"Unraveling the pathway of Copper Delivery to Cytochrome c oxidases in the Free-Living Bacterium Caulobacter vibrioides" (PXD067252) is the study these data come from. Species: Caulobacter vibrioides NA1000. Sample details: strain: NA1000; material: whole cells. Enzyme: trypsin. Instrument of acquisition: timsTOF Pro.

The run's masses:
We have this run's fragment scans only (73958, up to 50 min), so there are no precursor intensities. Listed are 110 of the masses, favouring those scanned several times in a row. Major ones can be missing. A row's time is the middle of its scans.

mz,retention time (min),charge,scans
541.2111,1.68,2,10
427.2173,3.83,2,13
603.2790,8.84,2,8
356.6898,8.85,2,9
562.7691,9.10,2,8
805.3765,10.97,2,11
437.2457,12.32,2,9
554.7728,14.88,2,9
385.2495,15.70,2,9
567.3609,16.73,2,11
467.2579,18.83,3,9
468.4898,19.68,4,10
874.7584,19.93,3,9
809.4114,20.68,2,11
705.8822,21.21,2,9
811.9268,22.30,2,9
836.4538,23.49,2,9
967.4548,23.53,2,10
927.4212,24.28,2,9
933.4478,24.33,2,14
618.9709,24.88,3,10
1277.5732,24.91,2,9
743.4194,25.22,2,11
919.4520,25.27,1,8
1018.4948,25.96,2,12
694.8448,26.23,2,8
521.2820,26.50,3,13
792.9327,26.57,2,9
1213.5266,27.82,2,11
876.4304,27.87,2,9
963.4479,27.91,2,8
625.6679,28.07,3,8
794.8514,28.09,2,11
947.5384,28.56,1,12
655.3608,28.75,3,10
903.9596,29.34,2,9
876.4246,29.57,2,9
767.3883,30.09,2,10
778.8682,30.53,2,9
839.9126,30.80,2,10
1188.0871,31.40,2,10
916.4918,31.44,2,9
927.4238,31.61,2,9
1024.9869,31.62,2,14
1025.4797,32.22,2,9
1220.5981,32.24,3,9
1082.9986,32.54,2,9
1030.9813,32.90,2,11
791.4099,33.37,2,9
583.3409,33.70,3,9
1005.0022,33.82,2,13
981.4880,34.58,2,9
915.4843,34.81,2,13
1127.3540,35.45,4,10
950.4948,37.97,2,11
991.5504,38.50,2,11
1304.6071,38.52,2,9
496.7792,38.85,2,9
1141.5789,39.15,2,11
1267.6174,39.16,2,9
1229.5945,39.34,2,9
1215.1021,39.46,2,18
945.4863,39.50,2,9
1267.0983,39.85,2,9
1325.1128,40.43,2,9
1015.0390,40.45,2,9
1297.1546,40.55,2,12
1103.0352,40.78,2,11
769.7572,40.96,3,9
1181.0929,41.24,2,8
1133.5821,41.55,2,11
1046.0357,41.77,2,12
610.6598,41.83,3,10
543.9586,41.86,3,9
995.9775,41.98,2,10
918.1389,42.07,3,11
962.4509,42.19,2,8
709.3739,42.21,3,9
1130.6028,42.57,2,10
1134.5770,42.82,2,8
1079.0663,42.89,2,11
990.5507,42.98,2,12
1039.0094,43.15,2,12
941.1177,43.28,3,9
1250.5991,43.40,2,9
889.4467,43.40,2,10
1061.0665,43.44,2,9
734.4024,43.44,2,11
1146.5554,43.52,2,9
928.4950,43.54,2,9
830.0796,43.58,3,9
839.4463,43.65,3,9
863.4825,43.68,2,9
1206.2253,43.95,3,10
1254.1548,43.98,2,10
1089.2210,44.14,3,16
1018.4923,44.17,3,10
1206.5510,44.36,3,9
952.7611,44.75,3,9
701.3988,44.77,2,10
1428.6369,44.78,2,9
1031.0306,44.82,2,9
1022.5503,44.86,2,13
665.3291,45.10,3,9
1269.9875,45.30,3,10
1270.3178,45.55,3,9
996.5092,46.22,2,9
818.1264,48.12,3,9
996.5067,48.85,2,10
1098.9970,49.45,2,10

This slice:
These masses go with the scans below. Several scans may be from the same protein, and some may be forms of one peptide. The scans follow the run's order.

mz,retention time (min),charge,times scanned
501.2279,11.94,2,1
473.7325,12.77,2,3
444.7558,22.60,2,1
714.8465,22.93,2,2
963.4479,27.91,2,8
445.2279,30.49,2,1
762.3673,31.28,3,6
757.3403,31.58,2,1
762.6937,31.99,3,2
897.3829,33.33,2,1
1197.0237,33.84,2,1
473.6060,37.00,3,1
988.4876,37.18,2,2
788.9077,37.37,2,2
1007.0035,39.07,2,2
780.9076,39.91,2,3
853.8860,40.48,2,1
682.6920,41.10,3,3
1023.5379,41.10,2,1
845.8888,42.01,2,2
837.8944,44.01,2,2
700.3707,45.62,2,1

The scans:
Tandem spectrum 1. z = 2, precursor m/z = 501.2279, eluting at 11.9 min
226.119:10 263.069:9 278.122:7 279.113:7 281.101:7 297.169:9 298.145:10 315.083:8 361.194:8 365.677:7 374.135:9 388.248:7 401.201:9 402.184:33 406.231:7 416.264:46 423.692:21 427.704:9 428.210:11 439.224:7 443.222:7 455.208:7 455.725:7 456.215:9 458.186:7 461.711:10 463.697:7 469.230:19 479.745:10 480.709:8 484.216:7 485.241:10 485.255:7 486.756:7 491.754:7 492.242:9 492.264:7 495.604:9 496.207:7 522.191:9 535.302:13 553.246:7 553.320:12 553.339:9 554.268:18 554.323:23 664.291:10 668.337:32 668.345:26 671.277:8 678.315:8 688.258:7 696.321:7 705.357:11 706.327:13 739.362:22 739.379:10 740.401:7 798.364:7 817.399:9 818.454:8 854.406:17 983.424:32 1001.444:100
Labelled peaks: 263.069 = b2, 361.194 = y6-H2O^2+, 416.264 = y3, 427.704 = y7^2+, 522.191 = b5-CH4SO, 553.320 = y4, 668.345 = y5, 739.379 = y6, 854.406 = y7, 1001.444 = parent
Peptide: M(+15.99)DADHLQR (firm, 99%)

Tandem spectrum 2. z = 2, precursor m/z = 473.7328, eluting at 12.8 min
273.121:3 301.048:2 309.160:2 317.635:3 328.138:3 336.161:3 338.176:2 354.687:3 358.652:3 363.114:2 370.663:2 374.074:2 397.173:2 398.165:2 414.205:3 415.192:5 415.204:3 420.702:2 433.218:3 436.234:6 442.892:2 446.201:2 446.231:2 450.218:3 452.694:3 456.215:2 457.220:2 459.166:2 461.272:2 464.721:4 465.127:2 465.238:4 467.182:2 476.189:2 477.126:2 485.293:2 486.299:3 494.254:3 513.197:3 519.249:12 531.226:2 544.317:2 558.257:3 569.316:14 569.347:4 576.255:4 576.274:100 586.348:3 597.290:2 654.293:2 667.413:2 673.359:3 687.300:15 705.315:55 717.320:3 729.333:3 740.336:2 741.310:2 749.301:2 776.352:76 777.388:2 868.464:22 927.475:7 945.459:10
Labelled peaks: 273.121 = int. GSQ, 414.205 = y3-H2O, 415.192 = y3-NH3, 464.721 = parent-H2O^2+, 519.249 = y4, 558.257 = y5-H2O, 576.274 = y5, 687.300 = y6-H2O, 705.315 = y6, 776.352 = y7
Peptide: GLAEGSQER (firm, 99%)

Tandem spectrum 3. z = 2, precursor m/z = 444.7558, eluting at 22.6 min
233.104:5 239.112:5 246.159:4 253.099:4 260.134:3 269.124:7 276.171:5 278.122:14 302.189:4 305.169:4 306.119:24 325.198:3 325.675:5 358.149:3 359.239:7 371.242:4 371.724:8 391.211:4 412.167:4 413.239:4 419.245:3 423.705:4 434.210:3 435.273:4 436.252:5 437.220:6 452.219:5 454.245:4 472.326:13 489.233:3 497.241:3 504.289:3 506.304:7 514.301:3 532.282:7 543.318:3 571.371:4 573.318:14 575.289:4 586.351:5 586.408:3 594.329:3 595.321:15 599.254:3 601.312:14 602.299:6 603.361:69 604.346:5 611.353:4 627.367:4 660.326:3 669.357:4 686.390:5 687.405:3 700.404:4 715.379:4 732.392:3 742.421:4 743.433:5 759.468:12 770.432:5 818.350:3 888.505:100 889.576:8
Labelled peaks: 269.124 = b2-NH3, 302.189 = y5^2+, 325.198 = int. RPA, 371.724 = y6-NH3^2+, 435.273 = y3, 437.220 = b4-NH3, 454.245 = b4, 506.304 = y4, 573.318 = a5, 601.312 = b5, 603.361 = y5, 742.421 = y6-NH3, 759.468 = y6, 888.505 = parent
Peptide: ERPAFLR (good, 95%)

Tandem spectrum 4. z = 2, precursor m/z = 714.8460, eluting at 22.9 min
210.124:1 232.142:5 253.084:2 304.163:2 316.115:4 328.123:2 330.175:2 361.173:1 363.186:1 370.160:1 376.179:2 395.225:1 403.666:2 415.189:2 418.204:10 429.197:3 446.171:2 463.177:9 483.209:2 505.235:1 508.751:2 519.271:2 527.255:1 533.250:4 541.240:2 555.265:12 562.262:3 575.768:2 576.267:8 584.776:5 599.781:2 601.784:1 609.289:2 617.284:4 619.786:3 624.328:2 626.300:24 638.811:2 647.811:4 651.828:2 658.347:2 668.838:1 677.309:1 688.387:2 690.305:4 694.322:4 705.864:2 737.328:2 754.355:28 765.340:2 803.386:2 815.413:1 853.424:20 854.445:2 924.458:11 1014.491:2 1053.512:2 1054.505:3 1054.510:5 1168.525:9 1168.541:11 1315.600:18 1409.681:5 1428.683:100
Labelled peaks: 232.142 = y2, 316.115 = int. DEA, 418.204 = y4, 505.235 = b4, 527.255 = y10^2+, 555.265 = y5, 575.768 = y11-H2O^2+, 576.267 = b5, 584.776 = y11^2+, 626.300 = y6, 737.328 = y7-NH3, 754.355 = y7, 803.386 = b7, 853.424 = y8, 924.458 = y9, 1053.512 = y10, 1168.541 = y11, 1315.600 = y12, 1428.683 = parent
Peptide: IFDEAVQAHGEGR (firm, 99%)

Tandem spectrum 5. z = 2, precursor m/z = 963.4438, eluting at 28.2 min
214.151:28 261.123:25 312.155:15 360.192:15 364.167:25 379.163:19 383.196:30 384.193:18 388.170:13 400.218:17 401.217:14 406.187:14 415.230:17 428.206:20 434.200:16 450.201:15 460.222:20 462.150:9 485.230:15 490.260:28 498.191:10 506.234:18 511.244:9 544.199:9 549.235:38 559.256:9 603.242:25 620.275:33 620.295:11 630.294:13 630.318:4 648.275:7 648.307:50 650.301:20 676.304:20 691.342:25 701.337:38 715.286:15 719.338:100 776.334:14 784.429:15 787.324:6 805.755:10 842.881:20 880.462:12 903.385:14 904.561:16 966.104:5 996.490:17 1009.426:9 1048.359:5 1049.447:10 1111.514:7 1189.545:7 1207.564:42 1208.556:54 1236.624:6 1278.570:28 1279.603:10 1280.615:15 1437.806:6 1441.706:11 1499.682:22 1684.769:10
Labelled peaks: nothing assigned
Peptide: none found

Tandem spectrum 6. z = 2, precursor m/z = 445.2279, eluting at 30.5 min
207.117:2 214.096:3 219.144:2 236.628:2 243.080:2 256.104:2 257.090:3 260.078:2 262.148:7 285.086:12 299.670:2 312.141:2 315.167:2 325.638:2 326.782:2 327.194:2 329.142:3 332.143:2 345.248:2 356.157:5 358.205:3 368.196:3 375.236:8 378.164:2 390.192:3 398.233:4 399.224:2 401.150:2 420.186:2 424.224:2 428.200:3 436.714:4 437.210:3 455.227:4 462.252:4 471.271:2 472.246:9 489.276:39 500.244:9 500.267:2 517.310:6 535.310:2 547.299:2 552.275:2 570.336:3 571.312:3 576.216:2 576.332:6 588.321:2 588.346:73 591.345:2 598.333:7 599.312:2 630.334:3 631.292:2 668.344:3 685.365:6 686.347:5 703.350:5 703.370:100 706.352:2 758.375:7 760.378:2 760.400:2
Labelled peaks: nothing assigned
Peptide: no reliable match

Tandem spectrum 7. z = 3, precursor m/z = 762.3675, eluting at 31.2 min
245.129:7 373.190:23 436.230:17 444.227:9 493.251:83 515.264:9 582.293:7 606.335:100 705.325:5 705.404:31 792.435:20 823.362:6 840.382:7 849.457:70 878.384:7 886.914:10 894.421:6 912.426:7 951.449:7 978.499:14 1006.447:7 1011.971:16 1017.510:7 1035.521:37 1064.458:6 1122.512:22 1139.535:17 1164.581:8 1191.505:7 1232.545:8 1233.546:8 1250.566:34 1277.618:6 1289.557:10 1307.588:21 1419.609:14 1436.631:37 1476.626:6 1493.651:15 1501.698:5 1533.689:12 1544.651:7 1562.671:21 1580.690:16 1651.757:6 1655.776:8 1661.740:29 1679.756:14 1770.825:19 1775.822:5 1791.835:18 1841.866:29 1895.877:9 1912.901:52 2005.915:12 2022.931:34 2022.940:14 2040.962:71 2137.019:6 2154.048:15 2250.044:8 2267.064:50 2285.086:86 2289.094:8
Labelled peaks: 245.129 = b2, 373.190 = b3, 436.230 = y4, 444.227 = b4, 493.251 = y5, 515.264 = b5, 582.293 = y12^2+, 606.335 = y6, 705.404 = y7, 792.435 = y8, 840.382 = b17^2+, 849.457 = y9, 894.421 = b8, 912.426 = y19-H2O^2+, 951.449 = b9, 978.499 = y10, 1011.971 = y21-H2O^2+, 1017.510 = y11-H2O, 1035.521 = y11, 1122.512 = b11, 1233.546 = b12-NH3, 1250.566 = b12, 1277.618 = y13, 1307.588 = b13, 1419.609 = b14-NH3, 1436.631 = b14, 1476.626 = b15-NH3, 1493.651 = b15, 1562.671 = b16-H2O, 1580.690 = b16, 1651.757 = a17, 1661.740 = b17-H2O, 1679.756 = b17, 1770.825 = y18, 1775.822 = b18-NH3, 1841.866 = y19, 1895.877 = y20-NH3, 1912.901 = y20, 2022.940 = y21-H2O, 2040.962 = y21, 2137.019 = y22-NH3, 2154.048 = y22, 2285.086 = parent
Peptide: MLQAANHQGGNQGEGSVLGGFGR (firm, 99%)

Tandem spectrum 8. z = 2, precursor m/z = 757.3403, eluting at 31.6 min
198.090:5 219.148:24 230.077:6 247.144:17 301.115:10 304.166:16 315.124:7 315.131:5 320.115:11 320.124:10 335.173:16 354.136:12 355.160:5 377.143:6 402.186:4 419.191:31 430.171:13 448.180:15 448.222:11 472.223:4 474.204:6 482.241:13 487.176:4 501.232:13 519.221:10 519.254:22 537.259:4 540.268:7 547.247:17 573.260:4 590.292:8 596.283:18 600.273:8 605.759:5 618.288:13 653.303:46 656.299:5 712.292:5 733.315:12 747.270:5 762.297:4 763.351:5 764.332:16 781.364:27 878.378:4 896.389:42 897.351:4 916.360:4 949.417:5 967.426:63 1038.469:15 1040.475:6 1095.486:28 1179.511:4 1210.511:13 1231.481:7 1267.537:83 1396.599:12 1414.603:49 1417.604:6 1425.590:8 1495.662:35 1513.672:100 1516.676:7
Labelled peaks: 219.148 = a2, 230.077 = int. GDG, 247.144 = b2, 301.115 = int. DQG, 304.166 = b3, 315.131 = int. ADQ, 320.124 = int. FGD, 335.173 = y3, 377.143 = int. FGDG, 419.191 = b4, 482.241 = y4, 519.254 = a6, 547.247 = b6, 590.292 = a7, 596.283 = y6, 600.273 = b7-H2O, 605.759 = y13^2+, 618.288 = b7, 653.303 = y7, 733.315 = b8, 764.332 = y8-NH3, 781.364 = y8, 878.378 = y9-H2O, 896.389 = y9, 949.417 = y10-H2O, 967.426 = y10, 1038.469 = y11, 1095.486 = y12, 1179.511 = b13, 1210.511 = y13, 1267.537 = y14, 1396.599 = y15-H2O, 1414.603 = y15, 1513.672 = parent
Peptide: VFGDGAADQGGGFMGK (firm, 99%)

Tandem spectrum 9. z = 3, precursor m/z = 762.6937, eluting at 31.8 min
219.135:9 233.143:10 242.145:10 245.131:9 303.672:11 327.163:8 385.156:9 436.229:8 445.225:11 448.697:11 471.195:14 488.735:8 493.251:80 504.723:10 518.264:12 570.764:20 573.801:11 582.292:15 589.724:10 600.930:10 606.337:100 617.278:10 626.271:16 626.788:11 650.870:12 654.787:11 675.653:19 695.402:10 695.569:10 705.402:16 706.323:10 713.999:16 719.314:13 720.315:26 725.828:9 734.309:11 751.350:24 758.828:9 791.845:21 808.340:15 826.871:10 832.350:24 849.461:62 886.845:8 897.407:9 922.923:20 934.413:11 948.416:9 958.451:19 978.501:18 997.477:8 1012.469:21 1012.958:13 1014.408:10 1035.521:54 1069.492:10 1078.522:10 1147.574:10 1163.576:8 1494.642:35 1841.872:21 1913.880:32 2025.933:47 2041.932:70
Labelled peaks: 245.131 = b2, 303.672 = y6^2+, 436.229 = y4, 493.251 = y5, 518.264 = y11^2+, 582.292 = y12^2+, 606.337 = y6, 617.278 = b12-H2O^2+, 626.271 = b12^2+, 654.787 = b13^2+, 705.402 = y7, 719.314 = b14^2+, 832.350 = b17-NH3^2+, 849.461 = y9, 897.407 = b18^2+, 934.413 = b9-NH3, 978.501 = y10, 1012.469 = y21-H2O^2+, 1012.958 = y21-NH3^2+, 1035.521 = y11, 1069.492 = y22-NH3^2+, 1163.576 = y12, 1494.642 = b15, 1913.880 = y20, 2041.932 = y21
Peptide: MLQAANHQGGN(+0.98)QGEGSVLGGFGR (speculative, 30%); or MLQAAN(+0.98)HQGGNQGEGSVLGGFGR (speculative, 30%); or MLQAANHQ(+0.98)GGNQGEGSVLGGFGR (speculative, 20%); or MLQ(+0.98)AANHQGGNQGEGSVLGGFGR (speculative, 15%)

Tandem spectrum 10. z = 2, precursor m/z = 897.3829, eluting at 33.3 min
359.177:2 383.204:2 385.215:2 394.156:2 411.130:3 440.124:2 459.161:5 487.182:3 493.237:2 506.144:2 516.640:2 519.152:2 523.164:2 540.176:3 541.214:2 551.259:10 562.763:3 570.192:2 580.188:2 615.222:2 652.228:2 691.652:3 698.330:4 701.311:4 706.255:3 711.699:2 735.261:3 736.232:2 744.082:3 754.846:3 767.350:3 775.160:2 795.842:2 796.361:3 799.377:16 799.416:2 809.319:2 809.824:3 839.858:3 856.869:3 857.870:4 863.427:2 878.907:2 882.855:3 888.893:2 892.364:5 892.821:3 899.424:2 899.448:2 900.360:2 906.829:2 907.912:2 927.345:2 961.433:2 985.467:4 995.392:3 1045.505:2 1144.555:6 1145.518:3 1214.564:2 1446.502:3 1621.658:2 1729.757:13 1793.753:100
Labelled peaks: 493.237 = y8^2+, 506.144 = b5-NH3, 523.164 = b5, 551.259 = y4, 580.188 = b6, 698.330 = y5, 701.311 = y13-NH3^2+, 799.377 = y6, 985.467 = y8, 995.392 = b11, 1214.564 = y11, 1793.753 = parent
Peptide: M(+15.99)GGNM(+15.99)GATGSVTFNFDR (good, 90%)

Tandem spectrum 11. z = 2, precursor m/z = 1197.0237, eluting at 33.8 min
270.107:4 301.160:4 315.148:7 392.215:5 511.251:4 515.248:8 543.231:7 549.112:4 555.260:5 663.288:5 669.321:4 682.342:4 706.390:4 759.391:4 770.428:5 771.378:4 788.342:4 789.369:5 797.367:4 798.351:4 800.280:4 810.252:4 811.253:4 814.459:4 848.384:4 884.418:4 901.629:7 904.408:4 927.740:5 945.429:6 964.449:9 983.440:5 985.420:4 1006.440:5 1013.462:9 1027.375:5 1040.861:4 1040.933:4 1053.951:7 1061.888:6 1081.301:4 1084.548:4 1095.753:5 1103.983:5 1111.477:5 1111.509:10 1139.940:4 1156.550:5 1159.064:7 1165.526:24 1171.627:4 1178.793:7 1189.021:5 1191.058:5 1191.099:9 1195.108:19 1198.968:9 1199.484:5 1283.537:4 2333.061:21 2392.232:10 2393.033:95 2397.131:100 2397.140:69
Labelled peaks: 270.107 = b3-H2O, 515.248 = b5, 555.260 = y5, 797.367 = y8, 945.429 = b9-H2O, 983.440 = y10, 1103.983 = y22^2+, 1111.477 = y12, 1283.537 = y14
Peptide: DATVQM(+15.99)TTVFGDGAADQGGGFM(+15.99)GK (good, 90%)

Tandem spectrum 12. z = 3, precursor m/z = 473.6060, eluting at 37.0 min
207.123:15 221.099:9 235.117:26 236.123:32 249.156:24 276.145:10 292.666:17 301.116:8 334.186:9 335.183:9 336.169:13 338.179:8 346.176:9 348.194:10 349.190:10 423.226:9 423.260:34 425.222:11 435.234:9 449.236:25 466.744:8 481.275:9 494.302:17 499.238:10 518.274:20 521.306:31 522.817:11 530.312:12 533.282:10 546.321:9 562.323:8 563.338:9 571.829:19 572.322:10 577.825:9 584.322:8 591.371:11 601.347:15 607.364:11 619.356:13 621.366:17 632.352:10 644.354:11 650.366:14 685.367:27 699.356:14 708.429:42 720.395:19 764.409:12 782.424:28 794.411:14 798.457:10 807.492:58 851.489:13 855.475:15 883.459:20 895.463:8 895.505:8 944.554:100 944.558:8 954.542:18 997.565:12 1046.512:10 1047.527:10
Labelled peaks: 249.156 = a2, 334.186 = int. PHV, 336.169 = int. TPH, 348.194 = int. LAY, 423.260 = y3, 435.234 = int. TPHV, 449.236 = int. TLAY, 494.302 = y4, 521.306 = y9^2+, 571.829 = y10^2+, 619.356 = int. PHVTLA, 644.354 = y11-H2O^2+, 708.429 = y6, 794.411 = b7-H2O, 807.492 = y7, 944.558 = y8
Peptide: LYTPHVTLAYLK (firm, 99%)

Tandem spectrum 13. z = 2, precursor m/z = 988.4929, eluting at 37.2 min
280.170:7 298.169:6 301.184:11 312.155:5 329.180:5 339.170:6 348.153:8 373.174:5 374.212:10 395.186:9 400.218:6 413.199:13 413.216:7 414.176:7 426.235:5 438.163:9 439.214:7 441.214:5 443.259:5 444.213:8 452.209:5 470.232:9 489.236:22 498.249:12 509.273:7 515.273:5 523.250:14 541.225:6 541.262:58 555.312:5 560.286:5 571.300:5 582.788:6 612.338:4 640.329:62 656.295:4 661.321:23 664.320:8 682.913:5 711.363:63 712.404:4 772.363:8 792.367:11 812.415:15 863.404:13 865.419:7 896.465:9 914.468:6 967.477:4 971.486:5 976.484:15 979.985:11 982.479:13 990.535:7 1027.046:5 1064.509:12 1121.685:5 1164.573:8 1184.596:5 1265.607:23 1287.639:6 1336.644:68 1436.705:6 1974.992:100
Labelled peaks: 312.155 = b3, 329.180 = int. VTGA, 374.212 = y3, 395.186 = b4-H2O, 413.199 = b4, 426.235 = int. PVTGA, 452.209 = b5-H2O, 470.232 = b5, 489.236 = y4, 523.250 = b6-H2O, 541.262 = b6, 560.286 = y5, 582.788 = y11^2+, 612.338 = a7, 640.329 = b7, 661.321 = y6, 711.363 = b8, 792.367 = y7, 812.415 = b9, 863.404 = y8, 976.484 = y9, 979.985 = parent-NH3^2+, 982.479 = b11-H2O, 1164.573 = y11, 1184.596 = b13, 1265.607 = y12, 1336.644 = y13
Peptide: DPVTGAVATTSIAMTADQAR (firm, 99%)

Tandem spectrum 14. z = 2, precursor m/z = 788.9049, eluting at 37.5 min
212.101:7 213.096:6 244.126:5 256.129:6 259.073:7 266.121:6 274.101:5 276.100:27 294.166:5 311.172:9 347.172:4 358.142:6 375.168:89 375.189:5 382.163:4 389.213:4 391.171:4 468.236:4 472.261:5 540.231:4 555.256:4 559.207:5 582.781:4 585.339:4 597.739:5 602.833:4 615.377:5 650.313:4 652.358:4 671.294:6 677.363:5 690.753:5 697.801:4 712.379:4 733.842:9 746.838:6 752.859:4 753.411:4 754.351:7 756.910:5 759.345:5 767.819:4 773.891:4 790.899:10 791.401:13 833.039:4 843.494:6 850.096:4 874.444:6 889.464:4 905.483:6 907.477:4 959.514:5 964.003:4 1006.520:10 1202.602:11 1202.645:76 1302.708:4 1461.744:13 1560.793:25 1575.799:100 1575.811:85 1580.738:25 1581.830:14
Labelled peaks: 212.101 = b2-CH4SO, 259.073 = b2-NH3, 274.101 = int. TGD, 276.100 = b2, 311.172 = b3-CH4SO, 347.172 = a3, 358.142 = b3-NH3, 375.168 = b3, 756.910 = parent-CH4SO^2+, 905.483 = y9, 1006.520 = y10, 1202.645 = y12
Peptide: M(+15.99)QVPVTGDAVATLMK (good, 90%)

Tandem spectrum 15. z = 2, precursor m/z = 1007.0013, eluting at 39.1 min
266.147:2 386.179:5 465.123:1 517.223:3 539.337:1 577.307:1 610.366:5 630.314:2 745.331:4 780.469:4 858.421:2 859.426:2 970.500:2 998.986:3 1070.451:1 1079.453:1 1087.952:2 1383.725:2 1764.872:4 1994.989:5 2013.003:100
Labelled peaks: 386.179 = b3, 517.223 = b4, 539.337 = y5, 610.366 = y6, 630.314 = b5, 745.331 = b6, 780.469 = y8, 858.421 = b7, 859.426 = b7 iso1, 1383.725 = y14, 1764.872 = y17, 2013.003 = parent
Peptide: FTHMLDLGC(+57.02)GTGLAGPPLR (firm, 99%)

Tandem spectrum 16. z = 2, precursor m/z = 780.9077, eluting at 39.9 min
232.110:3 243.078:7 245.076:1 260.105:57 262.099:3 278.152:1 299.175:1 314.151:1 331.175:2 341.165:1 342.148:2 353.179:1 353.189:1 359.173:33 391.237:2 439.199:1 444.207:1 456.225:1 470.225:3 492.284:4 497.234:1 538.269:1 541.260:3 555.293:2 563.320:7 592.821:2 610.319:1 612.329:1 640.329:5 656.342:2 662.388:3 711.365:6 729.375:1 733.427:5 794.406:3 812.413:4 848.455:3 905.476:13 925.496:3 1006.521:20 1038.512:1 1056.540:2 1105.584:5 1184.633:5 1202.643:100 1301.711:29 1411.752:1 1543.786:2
Relative to scan 14, the neutral mass is about 15.99 Da lighter. Shared peaks include that scan's y9, y10 and y12. Shifted by that mass: that scan's b2 to 260.105, b3 to 359.173.
Labelled peaks: 232.110 = a2, 243.078 = b2-NH3, 260.105 = b2, 278.152 = y2, 331.175 = a3, 341.165 = b3-H2O, 342.148 = b3-NH3, 359.173 = b3, 391.237 = y3, 439.199 = b4-NH3, 456.225 = b4, 470.225 = int. PVTGD, 492.284 = y4, 538.269 = b5-NH3, 541.260 = int. PVTGDA, 555.293 = b5, 563.320 = y5, 592.821 = y12-H2O^2+, 656.342 = b6, 662.388 = y6, 733.427 = y7, 848.455 = y8, 905.476 = y9, 1006.521 = y10, 1105.584 = y11, 1184.633 = y12-H2O, 1202.643 = y12, 1301.711 = y13, 1411.752 = y14-H2O
Peptide: MQVPVTGDAVATLMK (firm, 99%)

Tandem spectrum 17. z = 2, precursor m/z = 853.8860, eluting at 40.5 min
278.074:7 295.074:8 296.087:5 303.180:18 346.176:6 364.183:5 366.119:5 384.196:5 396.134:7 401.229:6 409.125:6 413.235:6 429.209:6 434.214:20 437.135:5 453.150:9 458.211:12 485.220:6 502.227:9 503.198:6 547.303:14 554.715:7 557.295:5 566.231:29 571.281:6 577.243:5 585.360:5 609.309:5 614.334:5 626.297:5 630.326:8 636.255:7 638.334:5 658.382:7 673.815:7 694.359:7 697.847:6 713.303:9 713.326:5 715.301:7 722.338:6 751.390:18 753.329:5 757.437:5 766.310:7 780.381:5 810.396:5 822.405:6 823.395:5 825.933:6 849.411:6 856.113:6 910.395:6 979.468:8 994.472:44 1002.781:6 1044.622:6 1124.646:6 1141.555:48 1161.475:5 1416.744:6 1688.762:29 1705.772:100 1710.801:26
Labelled peaks: 295.074 = b2, 303.180 = y2, 434.214 = y3, 453.150 = b4, 547.303 = y4, 566.231 = b5, 571.281 = y10^2+, 694.359 = y5, 697.847 = y13-H2O^2+, 713.303 = b6, 751.390 = y6, 780.381 = y14^2+, 994.472 = y9, 1141.555 = y10
Peptide: M(+15.99)M(+15.99)TGLFGGEGFIMQR (firm, 99%)

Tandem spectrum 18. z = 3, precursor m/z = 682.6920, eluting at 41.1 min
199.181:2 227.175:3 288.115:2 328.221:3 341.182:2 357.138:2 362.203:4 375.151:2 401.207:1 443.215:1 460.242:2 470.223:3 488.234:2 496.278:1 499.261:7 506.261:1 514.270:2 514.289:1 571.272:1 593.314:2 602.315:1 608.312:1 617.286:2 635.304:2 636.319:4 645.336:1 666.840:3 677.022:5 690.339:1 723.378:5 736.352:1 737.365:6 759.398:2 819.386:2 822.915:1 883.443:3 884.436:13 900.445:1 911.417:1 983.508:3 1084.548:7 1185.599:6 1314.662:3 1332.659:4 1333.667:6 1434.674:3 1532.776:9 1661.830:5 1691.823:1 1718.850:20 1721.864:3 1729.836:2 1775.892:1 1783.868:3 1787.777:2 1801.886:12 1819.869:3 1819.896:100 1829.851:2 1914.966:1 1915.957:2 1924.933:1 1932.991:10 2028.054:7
Labelled peaks: 199.181 = a2, 227.175 = b2, 328.221 = b3, 362.203 = y4, 375.151 = int. TGES, 496.278 = b5-H2O, 499.261 = y5, 514.289 = b5, 593.314 = y11^2+, 636.319 = y6, 666.840 = y12^2+, 677.022 = parent-NH3^3+, 723.378 = y13^2+, 737.365 = y7, 822.915 = y15-NH3^2+, 884.436 = y8, 983.508 = y9, 1084.548 = y10, 1185.599 = y11, 1314.662 = y12-H2O, 1332.659 = y12, 1532.776 = y14, 1661.830 = y15, 1718.850 = y16, 1801.886 = y17-H2O, 1819.896 = y17, 1914.966 = y18-H2O, 1915.957 = y18-NH3, 1932.991 = y18
Peptide: LITGESLFTTVFTHHGTGK (firm, 99%)

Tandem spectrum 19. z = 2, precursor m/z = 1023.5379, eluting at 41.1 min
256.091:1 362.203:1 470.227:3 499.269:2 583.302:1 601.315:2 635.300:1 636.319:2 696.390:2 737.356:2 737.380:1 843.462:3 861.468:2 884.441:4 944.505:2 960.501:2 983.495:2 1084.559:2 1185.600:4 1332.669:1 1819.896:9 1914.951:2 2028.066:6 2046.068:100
Same neutral mass as scan 18, at another charge and at about the same time. Recurring here: that scan's y6, y7, y8, y9, y10, y11, y12 and y17.
Labelled peaks: 362.203 = y4, 499.269 = y5, 583.302 = b6-H2O, 601.315 = b6, 636.319 = y6, 696.390 = b7-H2O, 737.380 = y7, 843.462 = b8-H2O, 861.468 = b8, 884.441 = y8, 944.505 = b9-H2O, 983.495 = y9, 1084.559 = y10, 1185.600 = y11, 1332.669 = y12, 1819.896 = y17, 1914.951 = y18-H2O, 2046.068 = parent
Peptide: LITGESLFTTVFTHHGTGK (firm, 99%)

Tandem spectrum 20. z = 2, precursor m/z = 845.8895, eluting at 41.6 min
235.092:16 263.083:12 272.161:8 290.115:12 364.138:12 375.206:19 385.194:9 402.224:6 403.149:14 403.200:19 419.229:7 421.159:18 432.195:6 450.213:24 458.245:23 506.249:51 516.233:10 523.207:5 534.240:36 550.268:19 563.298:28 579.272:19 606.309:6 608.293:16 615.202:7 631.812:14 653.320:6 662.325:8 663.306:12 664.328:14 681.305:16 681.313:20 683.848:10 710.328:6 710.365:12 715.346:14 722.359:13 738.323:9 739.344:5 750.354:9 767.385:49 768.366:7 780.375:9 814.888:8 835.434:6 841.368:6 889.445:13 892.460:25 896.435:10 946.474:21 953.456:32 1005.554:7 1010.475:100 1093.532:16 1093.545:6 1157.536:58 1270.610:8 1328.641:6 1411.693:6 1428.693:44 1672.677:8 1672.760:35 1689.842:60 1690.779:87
Labelled peaks: 235.092 = a2, 272.161 = int. TGL, 290.115 = int. MTG, 364.138 = b3, 375.206 = int. GLFG, 403.149 = b4-H2O, 403.200 = int. MTGL, 419.229 = int. TGLF, 421.159 = b4, 450.213 = y3, 506.249 = a5, 516.233 = b5-H2O, 534.240 = b5, 563.298 = y4, 579.272 = y10^2+, 653.320 = a6, 663.306 = b6-H2O, 664.328 = y12^2+, 681.313 = b6, 710.365 = y5, 738.323 = b7, 750.354 = y6-NH3, 767.385 = y6, 780.375 = y14^2+, 896.435 = y7, 946.474 = y9-CH4SO, 953.456 = y8, 1010.475 = y9, 1093.545 = y10-CH4SO, 1157.536 = y10, 1270.610 = y11, 1411.693 = y13-NH3, 1428.693 = y13, 1690.779 = parent
Peptide: MMTGLFGGEGFIM(+15.99)QR (firm, 99%)

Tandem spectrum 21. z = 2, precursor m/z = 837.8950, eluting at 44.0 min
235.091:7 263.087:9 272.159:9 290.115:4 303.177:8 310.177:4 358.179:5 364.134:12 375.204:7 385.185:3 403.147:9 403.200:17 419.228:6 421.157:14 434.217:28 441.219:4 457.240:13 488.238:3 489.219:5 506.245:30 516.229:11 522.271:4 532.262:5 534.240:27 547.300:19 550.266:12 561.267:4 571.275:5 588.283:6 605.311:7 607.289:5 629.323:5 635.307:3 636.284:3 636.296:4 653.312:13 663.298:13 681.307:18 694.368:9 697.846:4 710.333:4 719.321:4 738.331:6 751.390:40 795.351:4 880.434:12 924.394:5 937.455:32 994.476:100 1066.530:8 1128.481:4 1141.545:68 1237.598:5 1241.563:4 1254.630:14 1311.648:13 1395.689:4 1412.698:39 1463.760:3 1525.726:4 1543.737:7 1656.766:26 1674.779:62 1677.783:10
Compared with scan 20, this peptide measures about 15.99 Da lighter. Shared peaks include that scan's b3, b4, b5, b6 and b7. Shifted by that mass: that scan's y3 to 434.217, y4 to 547.300, y5 to 694.368, y6 to 751.390, y7 to 880.434.
Labelled peaks: 235.091 = a2, 263.087 = b2, 272.159 = int. TGL, 290.115 = int. MTG, 303.177 = y2, 364.134 = b3, 375.204 = int. GLFG, 403.147 = b4-H2O, 403.200 = int. MTGL, 419.228 = int. TGLF, 421.157 = b4, 434.217 = y3, 506.245 = a5, 516.229 = b5-H2O, 534.240 = b5, 547.300 = y4, 571.275 = y10^2+, 653.312 = a6, 663.298 = b6-H2O, 681.307 = b6, 694.368 = y5, 697.846 = y13-H2O^2+, 710.333 = a7, 738.331 = b7, 751.390 = y6, 795.351 = b8, 880.434 = y7, 924.394 = b9, 937.455 = y8, 994.476 = y9, 1128.481 = b11, 1141.545 = y10, 1237.598 = y11-NH3, 1241.563 = b12, 1254.630 = y11, 1311.648 = y12, 1412.698 = y13, 1525.726 = y14-H2O, 1543.737 = y14, 1674.779 = parent
Peptide: MMTGLFGGEGFIMQR (firm, 99%)

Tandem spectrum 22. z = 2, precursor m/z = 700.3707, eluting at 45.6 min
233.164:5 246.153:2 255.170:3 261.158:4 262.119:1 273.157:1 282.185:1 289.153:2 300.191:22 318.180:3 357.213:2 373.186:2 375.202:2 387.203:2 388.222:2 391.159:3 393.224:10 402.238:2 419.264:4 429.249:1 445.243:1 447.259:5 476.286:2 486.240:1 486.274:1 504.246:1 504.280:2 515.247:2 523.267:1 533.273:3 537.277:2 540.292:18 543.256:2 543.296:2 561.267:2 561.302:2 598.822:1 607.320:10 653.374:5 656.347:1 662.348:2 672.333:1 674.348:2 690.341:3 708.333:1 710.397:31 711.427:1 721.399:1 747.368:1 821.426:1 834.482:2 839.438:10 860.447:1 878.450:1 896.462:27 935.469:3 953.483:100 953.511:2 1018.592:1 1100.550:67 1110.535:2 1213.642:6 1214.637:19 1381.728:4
Labelled peaks: 233.164 = int. LF-CO, 246.153 = y2, 261.158 = int. LF, 262.119 = int. FGG, 300.191 = b3, 318.180 = int. LFG, 375.202 = int. LFGG, 391.159 = int. FGGE, 393.224 = y3, 419.264 = a4, 429.249 = b4-H2O, 447.259 = b4, 476.286 = a5, 486.274 = b5-H2O, 504.280 = b5, 523.267 = y4-NH3, 540.292 = y4, 543.296 = b6-H2O, 561.302 = b6, 607.320 = y11^2+, 653.374 = y5, 662.348 = a7, 672.333 = b7-H2O, 690.341 = b7, 710.397 = y6, 747.368 = b8, 821.426 = y7-H2O, 839.438 = y7, 860.447 = b9, 878.450 = y8-H2O, 896.462 = y8, 935.469 = y9-H2O, 953.483 = y9, 1100.550 = y10, 1213.642 = y11
Peptide: SVLFGGEGLFFAR (firm, 99%)

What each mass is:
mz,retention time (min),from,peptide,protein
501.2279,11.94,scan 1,M(+15.99)DADHLQR,SAM-dependent methyltransferase (A0A0H3CA07)
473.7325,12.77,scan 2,GLAEGSQER,Uncharacterized protein (A0A0H3C8P7)
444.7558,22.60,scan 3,ERPAFLR,Glutathione S-transferase family protein (A0A290MQH5)
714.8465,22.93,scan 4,IFDEAVQAHGEGR,SAM-dependent methyltransferase (A0A0H3CA07)
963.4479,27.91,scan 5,unknown,-
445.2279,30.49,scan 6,unknown,-
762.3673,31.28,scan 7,MLQAANHQGGNQGEGSVLGGFGR,AIM24 family protein (A0A0H3C5S8)
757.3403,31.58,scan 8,VFGDGAADQGGGFMGK,AIM24 family protein (A0A0H3C5S8)
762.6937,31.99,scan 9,MLQAANHQGGN(+0.98)QGEGSVLGGFGR (site uncertain),AIM24 family protein (A0A0H3C5S8)
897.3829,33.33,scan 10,M(+15.99)GGNM(+15.99)GATGSVTFNFDR,CCNA_03352
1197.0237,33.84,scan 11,DATVQM(+15.99)TTVFGDGAADQGGGFM(+15.99)GK,AIM24 family protein (A0A0H3C5S8)
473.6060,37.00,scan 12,LYTPHVTLAYLK,"RNA 2',3'-cyclic phosphodiesterase (A0A0H3CE05)"
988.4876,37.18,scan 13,DPVTGAVATTSIAMTADQAR,Aldehyde dehydrogenase (A0A0H3C9W8)
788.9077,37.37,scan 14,M(+15.99)QVPVTGDAVATLMK,CCNA_03352
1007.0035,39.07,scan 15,FTHMLDLGC(+57.02)GTGLAGPPLR,SAM-dependent methyltransferase (A0A0H3CA07)
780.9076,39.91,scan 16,MQVPVTGDAVATLMK,CCNA_03352
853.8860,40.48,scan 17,M(+15.99)M(+15.99)TGLFGGEGFIMQR,AIM24 family protein (A0A0H3C5S8)
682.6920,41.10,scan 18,LITGESLFTTVFTHHGTGK,AIM24 family protein (A0A0H3C5S8)
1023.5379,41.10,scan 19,LITGESLFTTVFTHHGTGK,AIM24 family protein (A0A0H3C5S8)
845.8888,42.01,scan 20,MMTGLFGGEGFIM(+15.99)QR,AIM24 family protein (A0A0H3C5S8)
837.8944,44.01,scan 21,MMTGLFGGEGFIMQR,AIM24 family protein (A0A0H3C5S8)
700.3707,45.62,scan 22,SVLFGGEGLFFAR,AIM24 family protein (A0A0H3C5S8)

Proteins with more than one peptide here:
- Scans 1, 4 and 15: 3 peptides of SAM-dependent methyltransferase (CCNA_02530, A0A0H3CA07). These scans cover residues 1-21 and 241-259 of its 401 residues.
- Scans 7, 8, 9, 11, 17, 18, 19, 20, 21 and 22: 6 peptides of AIM24 family protein (CCNA_01172, A0A0H3C5S8). These scans cover residues 56-79, 87-105, 154-168, 220-232 and 253-275 of its 280 residues.
- Scans 10, 14 and 16: 2 peptides of Probable transcriptional regulatory protein CCNA_03352 (CCNA_03352, B8H462). These scans cover residues 119-135 and 208-222 of its 251 residues.